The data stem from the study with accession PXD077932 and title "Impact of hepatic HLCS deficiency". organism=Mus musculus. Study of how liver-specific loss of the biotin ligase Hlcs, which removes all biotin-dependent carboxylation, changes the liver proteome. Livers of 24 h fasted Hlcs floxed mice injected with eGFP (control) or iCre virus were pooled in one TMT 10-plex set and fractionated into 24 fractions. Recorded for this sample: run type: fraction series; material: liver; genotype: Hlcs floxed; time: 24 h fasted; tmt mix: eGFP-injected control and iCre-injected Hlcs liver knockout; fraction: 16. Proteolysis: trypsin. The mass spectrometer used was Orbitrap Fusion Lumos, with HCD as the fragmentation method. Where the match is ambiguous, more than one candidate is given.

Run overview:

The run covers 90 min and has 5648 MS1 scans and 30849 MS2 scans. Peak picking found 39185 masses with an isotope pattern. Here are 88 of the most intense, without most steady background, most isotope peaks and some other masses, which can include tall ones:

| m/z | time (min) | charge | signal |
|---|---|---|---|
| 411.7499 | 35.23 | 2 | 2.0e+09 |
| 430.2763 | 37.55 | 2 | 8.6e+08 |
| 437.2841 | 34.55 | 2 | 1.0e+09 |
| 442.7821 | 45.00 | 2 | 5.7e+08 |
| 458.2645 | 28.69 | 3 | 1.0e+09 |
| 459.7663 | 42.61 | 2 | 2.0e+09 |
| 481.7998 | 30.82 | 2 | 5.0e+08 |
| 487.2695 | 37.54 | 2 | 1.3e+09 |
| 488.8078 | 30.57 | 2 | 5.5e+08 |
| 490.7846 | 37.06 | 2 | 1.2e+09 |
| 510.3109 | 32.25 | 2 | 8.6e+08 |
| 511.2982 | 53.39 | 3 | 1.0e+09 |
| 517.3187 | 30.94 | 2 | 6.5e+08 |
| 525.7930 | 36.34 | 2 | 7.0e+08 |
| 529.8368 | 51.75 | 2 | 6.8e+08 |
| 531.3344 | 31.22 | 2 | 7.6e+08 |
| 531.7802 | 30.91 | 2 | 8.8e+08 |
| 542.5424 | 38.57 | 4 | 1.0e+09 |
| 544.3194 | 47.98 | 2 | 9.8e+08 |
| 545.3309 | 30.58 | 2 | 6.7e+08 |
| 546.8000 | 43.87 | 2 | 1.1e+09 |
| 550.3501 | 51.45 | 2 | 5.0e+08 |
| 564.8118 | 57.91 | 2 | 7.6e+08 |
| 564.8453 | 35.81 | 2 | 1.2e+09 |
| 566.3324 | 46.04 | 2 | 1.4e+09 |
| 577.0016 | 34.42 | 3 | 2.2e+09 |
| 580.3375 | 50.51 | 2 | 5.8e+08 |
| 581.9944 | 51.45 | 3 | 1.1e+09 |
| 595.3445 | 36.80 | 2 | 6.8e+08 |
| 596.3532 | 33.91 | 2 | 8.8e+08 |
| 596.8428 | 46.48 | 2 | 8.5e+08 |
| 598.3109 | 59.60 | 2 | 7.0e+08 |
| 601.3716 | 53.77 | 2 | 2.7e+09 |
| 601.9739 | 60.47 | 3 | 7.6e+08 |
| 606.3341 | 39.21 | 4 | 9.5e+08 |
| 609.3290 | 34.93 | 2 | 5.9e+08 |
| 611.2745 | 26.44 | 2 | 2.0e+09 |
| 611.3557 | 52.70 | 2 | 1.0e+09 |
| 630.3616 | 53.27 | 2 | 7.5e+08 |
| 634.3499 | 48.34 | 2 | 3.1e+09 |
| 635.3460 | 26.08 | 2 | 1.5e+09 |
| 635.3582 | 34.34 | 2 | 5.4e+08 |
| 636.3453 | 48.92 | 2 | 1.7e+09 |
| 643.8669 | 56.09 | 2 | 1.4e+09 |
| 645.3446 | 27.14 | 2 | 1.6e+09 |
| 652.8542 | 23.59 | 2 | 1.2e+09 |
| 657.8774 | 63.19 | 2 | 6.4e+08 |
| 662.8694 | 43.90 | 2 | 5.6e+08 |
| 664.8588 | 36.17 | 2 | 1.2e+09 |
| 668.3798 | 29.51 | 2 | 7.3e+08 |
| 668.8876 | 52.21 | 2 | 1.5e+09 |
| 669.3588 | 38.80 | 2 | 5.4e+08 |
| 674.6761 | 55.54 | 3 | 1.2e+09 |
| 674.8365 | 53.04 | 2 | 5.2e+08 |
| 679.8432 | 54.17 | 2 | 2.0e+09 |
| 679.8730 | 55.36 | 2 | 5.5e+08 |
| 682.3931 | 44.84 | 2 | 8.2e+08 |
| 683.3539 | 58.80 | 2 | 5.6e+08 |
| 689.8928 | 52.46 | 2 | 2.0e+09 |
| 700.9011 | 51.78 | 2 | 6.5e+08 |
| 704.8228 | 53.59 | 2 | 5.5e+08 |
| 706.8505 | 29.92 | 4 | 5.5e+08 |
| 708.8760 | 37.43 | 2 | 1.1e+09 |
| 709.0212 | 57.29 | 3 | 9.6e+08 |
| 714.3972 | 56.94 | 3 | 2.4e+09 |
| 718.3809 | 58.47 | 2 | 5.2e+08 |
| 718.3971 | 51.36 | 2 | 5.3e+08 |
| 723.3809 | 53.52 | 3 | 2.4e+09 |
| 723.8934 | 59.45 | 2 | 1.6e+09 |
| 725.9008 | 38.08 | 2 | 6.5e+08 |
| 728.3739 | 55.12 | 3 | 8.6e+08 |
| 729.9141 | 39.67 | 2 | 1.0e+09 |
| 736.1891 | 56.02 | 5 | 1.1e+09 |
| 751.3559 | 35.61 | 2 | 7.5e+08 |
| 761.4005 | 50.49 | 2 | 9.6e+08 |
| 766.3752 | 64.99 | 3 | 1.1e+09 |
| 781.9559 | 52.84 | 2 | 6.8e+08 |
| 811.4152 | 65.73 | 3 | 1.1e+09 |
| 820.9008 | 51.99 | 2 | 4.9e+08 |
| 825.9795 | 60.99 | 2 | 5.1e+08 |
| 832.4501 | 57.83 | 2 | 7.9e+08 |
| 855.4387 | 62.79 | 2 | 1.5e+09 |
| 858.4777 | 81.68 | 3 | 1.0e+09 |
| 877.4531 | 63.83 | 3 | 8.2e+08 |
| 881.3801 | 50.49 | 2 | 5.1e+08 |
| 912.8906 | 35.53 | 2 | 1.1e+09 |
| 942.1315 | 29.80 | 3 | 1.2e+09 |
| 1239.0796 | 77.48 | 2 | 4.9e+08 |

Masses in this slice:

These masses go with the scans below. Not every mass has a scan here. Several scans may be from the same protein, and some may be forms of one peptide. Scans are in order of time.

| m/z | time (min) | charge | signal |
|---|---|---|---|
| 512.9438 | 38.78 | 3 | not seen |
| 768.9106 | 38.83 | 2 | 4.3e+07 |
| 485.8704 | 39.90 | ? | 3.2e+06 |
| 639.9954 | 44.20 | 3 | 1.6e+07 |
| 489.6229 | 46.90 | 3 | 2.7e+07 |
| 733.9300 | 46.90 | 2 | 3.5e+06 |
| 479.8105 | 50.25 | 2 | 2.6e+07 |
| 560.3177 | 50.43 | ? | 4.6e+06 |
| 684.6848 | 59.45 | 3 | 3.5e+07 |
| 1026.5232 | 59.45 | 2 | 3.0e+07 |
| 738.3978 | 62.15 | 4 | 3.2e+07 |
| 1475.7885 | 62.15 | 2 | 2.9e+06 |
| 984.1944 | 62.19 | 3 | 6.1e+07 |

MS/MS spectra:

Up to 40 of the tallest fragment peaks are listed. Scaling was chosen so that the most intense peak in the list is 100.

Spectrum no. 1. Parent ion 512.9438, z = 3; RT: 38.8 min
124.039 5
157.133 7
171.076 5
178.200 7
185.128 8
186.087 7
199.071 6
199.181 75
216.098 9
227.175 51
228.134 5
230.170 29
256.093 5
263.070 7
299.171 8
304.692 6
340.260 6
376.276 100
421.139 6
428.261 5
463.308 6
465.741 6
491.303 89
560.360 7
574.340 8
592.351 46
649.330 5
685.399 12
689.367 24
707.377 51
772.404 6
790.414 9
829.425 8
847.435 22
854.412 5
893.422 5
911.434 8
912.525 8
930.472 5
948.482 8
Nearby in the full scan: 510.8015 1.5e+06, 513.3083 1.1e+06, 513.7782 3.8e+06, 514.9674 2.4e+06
Possible sequences:
- ILIANTGM[+15.9949]DTDK[+229.1629] - 0.99
Source protein: T-complex protein 1 subunit beta (Cct2, P80314)
Assignments: 376.276 is y1 | 491.303 is y2 | 592.351 is y3 | 707.377 is y4 | 854.412 is y5 | 911.434 is y6 | 227.175 is b2 | 340.260 is b3 | 574.340 is y3-H2O | 689.367 is y4-H2O | 790.414 is y5-CH4SO | 847.435 is y6-CH4SO | 893.422 is y6-H2O | 948.482 is y7-CH4SO | 199.181 is a2 | 157.133 is IA-CO internal | 185.128 is IA internal | 186.087 is AN internal | 216.098 is NT internal | 263.070 is M[+15.9949]D internal | 299.171 is IAN internal | 421.139 is TGM[+15.9949]D internal | 230.170 is cleaved tag

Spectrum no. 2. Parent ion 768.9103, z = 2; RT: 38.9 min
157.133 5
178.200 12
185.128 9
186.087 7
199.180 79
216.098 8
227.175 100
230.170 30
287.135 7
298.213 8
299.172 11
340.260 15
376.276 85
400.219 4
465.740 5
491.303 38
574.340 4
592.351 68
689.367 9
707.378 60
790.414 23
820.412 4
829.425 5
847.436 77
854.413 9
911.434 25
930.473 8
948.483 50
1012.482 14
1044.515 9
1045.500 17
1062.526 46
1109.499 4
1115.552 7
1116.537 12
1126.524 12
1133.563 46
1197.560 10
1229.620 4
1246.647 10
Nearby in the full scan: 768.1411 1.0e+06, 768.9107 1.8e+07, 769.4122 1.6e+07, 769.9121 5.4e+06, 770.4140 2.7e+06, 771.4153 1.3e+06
Same neutral mass as scan 1, in a different charge state and at about the same time. Shared peaks include that scan's b2, b3, y1, y2, y3, y4, y5 and y6.
Possible sequences:
- ILIANTGM[+15.9949]DTDK[+229.1629] - 0.99
Source protein: T-complex protein 1 subunit beta (Cct2, P80314)
Assignments: 376.276 is y1 | 491.303 is y2 | 592.351 is y3 | 707.378 is y4 | 854.413 is y5 | 911.434 is y6 | 1012.482 is y7 | 1126.524 is y8 | 1197.560 is y9 | 227.175 is b2 | 340.260 is b3 | 574.340 is y3-H2O | 689.367 is y4-H2O | 790.414 is y5-CH4SO | 847.436 is y6-CH4SO | 948.483 is y7-CH4SO | 1062.526 is y8-CH4SO | 1109.499 is y8-NH3 | 1133.563 is y9-CH4SO | 1246.647 is y10-CH4SO | 199.180 is a2 | 157.133 is IA-CO internal | 185.128 is IA internal | 186.087 is AN internal | 216.098 is NT internal | 287.135 is ANT internal | 298.213 is LIA internal | 299.172 is IAN internal | 400.219 is IANT internal | 230.170 is cleaved tag

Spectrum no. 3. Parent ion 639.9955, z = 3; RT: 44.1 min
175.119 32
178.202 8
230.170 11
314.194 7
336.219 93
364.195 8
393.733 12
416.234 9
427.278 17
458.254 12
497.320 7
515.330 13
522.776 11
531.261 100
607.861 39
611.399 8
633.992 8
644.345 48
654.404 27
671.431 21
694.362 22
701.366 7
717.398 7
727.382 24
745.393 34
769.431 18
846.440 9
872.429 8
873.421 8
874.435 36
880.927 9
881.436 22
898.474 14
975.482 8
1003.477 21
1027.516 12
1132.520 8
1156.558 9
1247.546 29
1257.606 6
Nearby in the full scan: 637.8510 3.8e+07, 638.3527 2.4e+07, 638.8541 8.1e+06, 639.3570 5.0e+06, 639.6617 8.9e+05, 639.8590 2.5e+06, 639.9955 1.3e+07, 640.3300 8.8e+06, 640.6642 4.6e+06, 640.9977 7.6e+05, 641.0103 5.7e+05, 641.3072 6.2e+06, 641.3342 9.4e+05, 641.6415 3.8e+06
Possible sequences:
- [+229.1629]-GEDLTEEEDGGIIRR - 0.99
Source protein: Peptidyl-prolyl cis-trans isomerase FKBP4 (Fkbp4, P30416)
Assignments: 175.119 is y1 | 671.431 is y6 | 336.219 is y6²⁺ | 393.733 is y7²⁺ | 458.254 is y8²⁺ | 522.776 is y9²⁺ | 694.362 is y12²⁺ | 416.234 is b2 | 531.261 is b3 | 644.345 is b4 | 745.393 is b5 | 874.435 is b6 | 1003.477 is b7 | 1132.520 is b8 | 1247.546 is b9 | 872.429 is b14²⁺ | 314.194 is y2-NH3 | 427.278 is y3-NH3 | 654.404 is y6-NH3 | 769.431 is y7-NH3 | 898.474 is y8-NH3 | 1027.516 is y9-NH3 | 1156.558 is y10-NH3 | 1257.606 is y11-NH3 | 727.382 is b5-H2O | 717.398 is a5 | 846.440 is a6 | 975.482 is a7 | 633.992 is parent-H2O³⁺ | 230.170 is cleaved tag

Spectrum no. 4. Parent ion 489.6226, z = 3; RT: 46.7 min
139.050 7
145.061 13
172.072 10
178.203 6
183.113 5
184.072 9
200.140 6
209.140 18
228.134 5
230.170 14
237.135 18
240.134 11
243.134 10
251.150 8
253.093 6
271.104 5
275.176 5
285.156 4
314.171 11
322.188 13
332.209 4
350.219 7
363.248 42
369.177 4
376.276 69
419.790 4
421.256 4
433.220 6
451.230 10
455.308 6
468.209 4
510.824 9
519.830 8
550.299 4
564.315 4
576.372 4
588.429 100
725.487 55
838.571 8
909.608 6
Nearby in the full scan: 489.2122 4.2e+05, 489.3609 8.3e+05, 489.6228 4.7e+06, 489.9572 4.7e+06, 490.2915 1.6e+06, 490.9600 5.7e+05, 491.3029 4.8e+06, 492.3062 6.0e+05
Possible sequences:
- GSGNLEAIHVIK[+229.1629] - 0.99
Source protein: T-complex protein 1 subunit beta (Cct2, P80314)
Assignments: 376.276 is y1 | 588.429 is y3 | 725.487 is y4 | 363.248 is y4²⁺ | 838.571 is y5 | 419.790 is y5²⁺ | 909.608 is y6 | 455.308 is y6²⁺ | 519.830 is y7²⁺ | 576.372 is y8²⁺ | 145.061 is b2 | 510.824 is y7-H2O²⁺ | 184.072 is b3-H2O | 172.072 is GN internal | 200.140 is NL-CO internal | 209.140 is HV-CO internal | 228.134 is NL internal | 237.135 is HV internal | 243.134 is LE internal | 251.150 is IH internal | 285.156 is GNL internal | 314.171 is LEA internal | 322.188 is AIH internal | 350.219 is IHV internal | 421.256 is AIHV internal | 451.230 is EAIH internal | 230.170 is cleaved tag

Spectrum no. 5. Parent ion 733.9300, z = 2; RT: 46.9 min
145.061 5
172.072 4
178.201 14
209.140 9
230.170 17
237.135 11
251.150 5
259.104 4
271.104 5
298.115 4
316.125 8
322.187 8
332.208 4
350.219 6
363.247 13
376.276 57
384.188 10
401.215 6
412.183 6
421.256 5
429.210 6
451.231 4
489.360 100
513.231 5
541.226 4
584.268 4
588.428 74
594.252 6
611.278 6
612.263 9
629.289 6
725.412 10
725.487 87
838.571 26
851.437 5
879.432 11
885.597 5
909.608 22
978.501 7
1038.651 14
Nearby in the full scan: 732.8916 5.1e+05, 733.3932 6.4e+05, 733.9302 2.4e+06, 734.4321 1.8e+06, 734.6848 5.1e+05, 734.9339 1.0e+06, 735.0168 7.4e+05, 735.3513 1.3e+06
The same neutral mass as scan 4, in a different charge state and at about the same time. Shared peaks include that scan's b2, y1, y3, y4, y5 and y6.
Possible sequences:
- GSGNLEAIHVIK[+229.1629] - 0.99
Source protein: T-complex protein 1 subunit beta (Cct2, P80314)
Assignments: 376.276 is y1 | 489.360 is y2 | 588.428 is y3 | 725.487 is y4 | 838.571 is y5 | 909.608 is y6 | 1038.651 is y7 | 145.061 is b2 | 316.125 is b4 | 429.210 is b5 | 629.289 is b7 | 879.432 is b9 | 978.501 is b10 | 298.115 is b4-H2O | 412.183 is b5-NH3 | 541.226 is b6-NH3 | 611.278 is b7-H2O | 612.263 is b7-NH3 | 401.215 is a5 | 851.437 is a9 | 725.412 is parent-NH3²⁺ | 172.072 is GN internal | 209.140 is HV-CO internal | 237.135 is HV internal | 251.150 is IH internal | 259.104 is SGN internal | 322.187 is AIH internal | 350.219 is IHV internal | 421.256 is AIHV internal | 451.231 is EAIH internal | 230.170 is cleaved tag

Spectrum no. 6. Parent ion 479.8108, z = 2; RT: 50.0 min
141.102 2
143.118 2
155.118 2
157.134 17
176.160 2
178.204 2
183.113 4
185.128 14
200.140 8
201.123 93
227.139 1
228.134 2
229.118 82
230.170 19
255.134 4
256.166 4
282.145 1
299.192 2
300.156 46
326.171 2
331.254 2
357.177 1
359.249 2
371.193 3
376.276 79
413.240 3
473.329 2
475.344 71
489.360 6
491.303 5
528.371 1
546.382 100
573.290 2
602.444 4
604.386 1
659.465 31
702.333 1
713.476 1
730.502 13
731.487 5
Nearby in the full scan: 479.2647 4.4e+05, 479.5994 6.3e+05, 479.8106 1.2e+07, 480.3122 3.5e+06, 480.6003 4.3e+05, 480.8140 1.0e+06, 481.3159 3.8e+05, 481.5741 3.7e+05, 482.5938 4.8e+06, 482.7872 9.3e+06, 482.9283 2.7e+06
Possible sequences:
- [+42.0106]-ASVLGIK[+229.1629] - 0.95
Source protein: Transmembrane 9 superfamily member (Tm9sf4, Q6IR25)
Assignments: 376.276 is y1 | 489.360 is y2 | 546.382 is y3 | 659.465 is y4 | 300.156 is b3 | 413.240 is b4 | 359.249 is y1-NH3 | 528.371 is y3-H2O | 282.145 is b3-H2O | 230.170 is cleaved tag

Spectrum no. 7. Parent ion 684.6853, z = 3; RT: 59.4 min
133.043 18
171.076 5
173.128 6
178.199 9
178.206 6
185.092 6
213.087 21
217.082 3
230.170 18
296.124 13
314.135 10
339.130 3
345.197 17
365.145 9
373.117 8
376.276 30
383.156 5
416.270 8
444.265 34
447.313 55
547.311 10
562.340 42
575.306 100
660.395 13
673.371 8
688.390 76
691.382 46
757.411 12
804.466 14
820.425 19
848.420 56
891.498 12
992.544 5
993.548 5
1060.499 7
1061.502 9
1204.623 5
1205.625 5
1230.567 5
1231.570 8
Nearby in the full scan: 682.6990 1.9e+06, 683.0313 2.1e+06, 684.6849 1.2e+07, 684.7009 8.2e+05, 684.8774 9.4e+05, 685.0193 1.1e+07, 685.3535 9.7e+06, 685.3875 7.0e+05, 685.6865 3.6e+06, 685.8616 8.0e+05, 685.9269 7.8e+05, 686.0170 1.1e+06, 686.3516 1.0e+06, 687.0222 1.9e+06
Possible sequences:
- [+229.1629]-DVMIC[+57.0215]PDTSLEDAK[+229.1629] - 0.99
Source protein: Parkinson disease protein 7 homolog (Park7, Q99LX0)
Assignments: 376.276 is y1 | 447.313 is y2 | 562.340 is y3 | 691.382 is y4 | 804.466 is y5 | 891.498 is y6 | 992.544 is y7 | 1204.623 is y9 | 345.197 is b1 | 444.265 is b2 | 575.306 is b3 | 688.390 is b4 | 848.420 is b5 | 1060.499 is b7 | 673.371 is y4-H2O | 1230.567 is b9-H2O | 416.270 is a2 | 547.311 is a3 | 660.395 is a4 | 820.425 is a5 | 185.092 is PD-CO internal | 213.087 is PD internal | 217.082 is DT internal | 296.124 is PDT-H2O internal | 314.135 is PDT internal | 373.117 is C[+57.0215]PD internal | 133.043 is C(cam) immonium | 230.170 is cleaved tag | 993.548 is y7 13C | 1061.502 is b7 13C | 1205.625 is y9 13C

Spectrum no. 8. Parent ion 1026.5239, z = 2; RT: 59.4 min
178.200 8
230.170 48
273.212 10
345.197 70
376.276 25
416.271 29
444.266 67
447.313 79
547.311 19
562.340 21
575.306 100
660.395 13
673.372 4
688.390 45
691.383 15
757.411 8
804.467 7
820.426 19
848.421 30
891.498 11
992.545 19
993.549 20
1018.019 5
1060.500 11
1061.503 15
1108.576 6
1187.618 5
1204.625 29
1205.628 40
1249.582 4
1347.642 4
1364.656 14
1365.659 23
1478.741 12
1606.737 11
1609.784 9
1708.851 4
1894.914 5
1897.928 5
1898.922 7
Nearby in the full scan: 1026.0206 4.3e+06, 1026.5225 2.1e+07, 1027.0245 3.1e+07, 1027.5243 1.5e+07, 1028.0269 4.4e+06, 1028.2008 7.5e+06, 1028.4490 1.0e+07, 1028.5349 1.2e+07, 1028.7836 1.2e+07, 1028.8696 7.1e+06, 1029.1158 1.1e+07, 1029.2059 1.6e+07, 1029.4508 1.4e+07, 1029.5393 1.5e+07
Same neutral mass as scan 7, in a different charge state and at about the same time. Shared peaks include scan 7's y1, y2, y3, y4, y5, y6, y7 and y9.
Possible sequences:
- [+229.1629]-DVMIC[+57.0215]PDTSLEDAK[+229.1629] - 0.99
Source protein: Parkinson disease protein 7 homolog (Park7, Q99LX0)
Assignments: 376.276 is y1 | 447.313 is y2 | 562.340 is y3 | 691.383 is y4 | 804.467 is y5 | 891.498 is y6 | 992.545 is y7 | 1204.625 is y9 | 1364.656 is y10 | 345.197 is b1 | 444.266 is b2 | 575.306 is b3 | 688.390 is b4 | 848.421 is b5 | 1060.500 is b7 | 673.372 is y4-H2O | 1347.642 is y10-NH3 | 416.271 is a2 | 547.311 is a3 | 660.395 is a4 | 820.426 is a5 | 1018.019 is parent-NH3²⁺ | 230.170 is cleaved tag | 993.549 is y7 13C | 1061.503 is b7 13C | 1205.628 is y9 13C | 1365.659 is y10 13C

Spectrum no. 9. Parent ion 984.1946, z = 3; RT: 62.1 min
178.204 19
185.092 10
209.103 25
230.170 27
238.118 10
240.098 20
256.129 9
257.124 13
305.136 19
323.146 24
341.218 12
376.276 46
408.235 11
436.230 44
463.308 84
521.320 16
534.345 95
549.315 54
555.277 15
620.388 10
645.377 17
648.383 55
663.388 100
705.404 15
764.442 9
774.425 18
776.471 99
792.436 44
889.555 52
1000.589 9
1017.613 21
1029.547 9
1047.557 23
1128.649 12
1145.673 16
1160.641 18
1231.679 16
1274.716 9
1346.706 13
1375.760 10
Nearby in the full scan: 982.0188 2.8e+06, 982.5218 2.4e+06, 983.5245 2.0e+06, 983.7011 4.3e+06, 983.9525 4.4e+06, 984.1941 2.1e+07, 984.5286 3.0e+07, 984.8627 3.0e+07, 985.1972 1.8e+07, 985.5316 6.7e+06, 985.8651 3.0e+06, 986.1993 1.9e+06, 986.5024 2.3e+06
Possible sequences:
- HANLLVGSPSALADQTTEQQLLEASK[+229.1629] - 0.99
Source protein: Aspartate dehydrogenase domain-containing protein (Aspdh, Q9DCQ2)
Assignments: 376.276 is y1 | 463.308 is y2 | 534.345 is y3 | 663.388 is y4 | 776.471 is y5 | 889.555 is y6 | 1017.613 is y7 | 1145.673 is y8 | 1274.716 is y9 | 1375.760 is y10 | 209.103 is b2 | 323.146 is b3 | 436.230 is b4 | 549.315 is b5 | 648.383 is b6 | 705.404 is b7 | 792.436 is b8 | 1047.557 is b11 | 1160.641 is b12 | 1231.679 is b13 | 1346.706 is b14 | 645.377 is y4-H2O | 1000.589 is y7-NH3 | 1128.649 is y8-NH3 | 305.136 is b3-H2O | 774.425 is b8-H2O | 1029.547 is b11-H2O | 408.235 is a4 | 521.320 is a5 | 620.388 is a6 | 764.442 is a8 | 185.092 is SP internal | 238.118 is PSA-H2O internal | 256.129 is PSA internal | 257.124 is QQ internal | 341.218 is NLL internal | 555.277 is PSALAD internal | 230.170 is cleaved tag

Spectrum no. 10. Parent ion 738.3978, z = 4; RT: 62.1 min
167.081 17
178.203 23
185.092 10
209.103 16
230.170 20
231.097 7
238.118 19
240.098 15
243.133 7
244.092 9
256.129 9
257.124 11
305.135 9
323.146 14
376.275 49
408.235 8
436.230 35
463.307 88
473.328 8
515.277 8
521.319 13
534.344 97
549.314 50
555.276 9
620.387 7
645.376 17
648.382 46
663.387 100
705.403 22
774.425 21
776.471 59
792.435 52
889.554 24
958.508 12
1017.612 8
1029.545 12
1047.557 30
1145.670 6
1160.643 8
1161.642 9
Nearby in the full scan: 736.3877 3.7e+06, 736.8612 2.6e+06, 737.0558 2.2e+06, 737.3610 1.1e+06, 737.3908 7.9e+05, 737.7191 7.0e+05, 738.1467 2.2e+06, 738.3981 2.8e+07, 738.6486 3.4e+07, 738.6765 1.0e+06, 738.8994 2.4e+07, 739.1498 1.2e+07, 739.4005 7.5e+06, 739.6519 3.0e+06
Same neutral mass as scan 9, in a different charge state and at about the same time. The peaks in common include that scan's y1, y2, y3, y4, y5, y6, y7 and y8.
Possible sequences:
- HANLLVGSPSALADQTTEQQLLEASK[+229.1629] - 0.99
Source protein: Aspartate dehydrogenase domain-containing protein (Aspdh, Q9DCQ2)
Assignments: 376.275 is y1 | 463.307 is y2 | 534.344 is y3 | 663.387 is y4 | 776.471 is y5 | 889.554 is y6 | 1017.612 is y7 | 1145.670 is y8 | 209.103 is b2 | 323.146 is b3 | 436.230 is b4 | 549.314 is b5 | 648.382 is b6 | 705.403 is b7 | 792.435 is b8 | 1047.557 is b11 | 1160.643 is b12 | 645.376 is y4-H2O | 305.135 is b3-H2O | 774.425 is b8-H2O | 958.508 is b10-H2O | 1029.545 is b11-H2O | 515.277 is b11-H2O²⁺ | 408.235 is a4 | 521.319 is a5 | 620.387 is a6 | 167.081 is SP-H2O internal | 185.092 is SP internal | 231.097 is TE internal | 238.118 is PSA-H2O internal | 243.133 is LE internal | 244.092 is DQ internal | 256.129 is PSA internal | 257.124 is QQ internal | 555.276 is PSALAD internal | 230.170 is cleaved tag | 1161.642 is b12 13C

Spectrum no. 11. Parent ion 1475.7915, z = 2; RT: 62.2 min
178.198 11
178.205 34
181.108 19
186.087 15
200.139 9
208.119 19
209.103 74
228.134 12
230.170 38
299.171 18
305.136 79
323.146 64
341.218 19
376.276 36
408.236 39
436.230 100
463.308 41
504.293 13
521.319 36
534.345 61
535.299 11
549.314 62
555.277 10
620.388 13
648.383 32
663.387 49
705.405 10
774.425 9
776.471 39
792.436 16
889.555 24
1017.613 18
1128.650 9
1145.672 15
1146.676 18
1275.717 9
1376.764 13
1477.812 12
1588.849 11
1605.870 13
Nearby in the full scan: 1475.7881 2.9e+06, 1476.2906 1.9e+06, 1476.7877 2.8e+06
Same neutral mass as scan 10, in a different charge state and at about the same time. The peaks in common include scan 10's y1, y2, y3, y4, y5, y6, y7 and y8.
Possible sequences:
- HANLLVGSPSALADQTTEQQLLEASK[+229.1629] - 0.99
Source protein: Aspartate dehydrogenase domain-containing protein (Aspdh, Q9DCQ2)
Assignments: 376.276 is y1 | 463.308 is y2 | 534.345 is y3 | 663.387 is y4 | 776.471 is y5 | 889.555 is y6 | 1017.613 is y7 | 1145.672 is y8 | 209.103 is b2 | 323.146 is b3 | 436.230 is b4 | 549.314 is b5 | 648.383 is b6 | 705.405 is b7 | 792.436 is b8 | 1128.650 is y8-NH3 | 305.136 is b3-H2O | 774.425 is b8-H2O | 181.108 is a2 | 408.236 is a4 | 521.319 is a5 | 620.388 is a6 | 186.087 is AN internal | 200.139 is NL-CO internal | 228.134 is NL internal | 299.171 is ANL internal | 341.218 is NLL internal | 555.277 is PSALAD internal | 230.170 is cleaved tag | 1146.676 is y8 13C

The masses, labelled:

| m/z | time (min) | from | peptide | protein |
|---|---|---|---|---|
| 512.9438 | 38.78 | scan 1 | ILIANTGM[+15.9949]DTDK[+229.1629] | Cct2 |
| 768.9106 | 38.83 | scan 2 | ILIANTGM[+15.9949]DTDK[+229.1629] | Cct2 |
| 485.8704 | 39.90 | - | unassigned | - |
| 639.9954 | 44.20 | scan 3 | [+229.1629]-GEDLTEEEDGGIIRR | Fkbp4 |
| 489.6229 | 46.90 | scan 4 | GSGNLEAIHVIK[+229.1629] | Cct2 |
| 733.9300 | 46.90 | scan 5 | GSGNLEAIHVIK[+229.1629] | Cct2 |
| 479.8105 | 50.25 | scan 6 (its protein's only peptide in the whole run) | [+42.0106]-ASVLGIK[+229.1629] | Tm9sf4 (rests on one peptide) |
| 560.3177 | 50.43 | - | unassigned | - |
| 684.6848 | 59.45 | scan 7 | [+229.1629]-DVMIC[+57.0215]PDTSLEDAK[+229.1629] | Park7 |
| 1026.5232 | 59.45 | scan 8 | [+229.1629]-DVMIC[+57.0215]PDTSLEDAK[+229.1629] | Park7 |
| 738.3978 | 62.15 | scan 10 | HANLLVGSPSALADQTTEQQLLEASK[+229.1629] | Aspdh |
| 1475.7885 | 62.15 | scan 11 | HANLLVGSPSALADQTTEQQLLEASK[+229.1629] | Aspdh |
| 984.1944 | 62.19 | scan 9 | HANLLVGSPSALADQTTEQQLLEASK[+229.1629] | Aspdh |

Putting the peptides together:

- Scans 1, 2, 4 and 5: 2 peptides of T-complex protein 1 subunit beta (Cct2, P80314). These scans cover residues 192-203 and 237-248 of its 535 residues.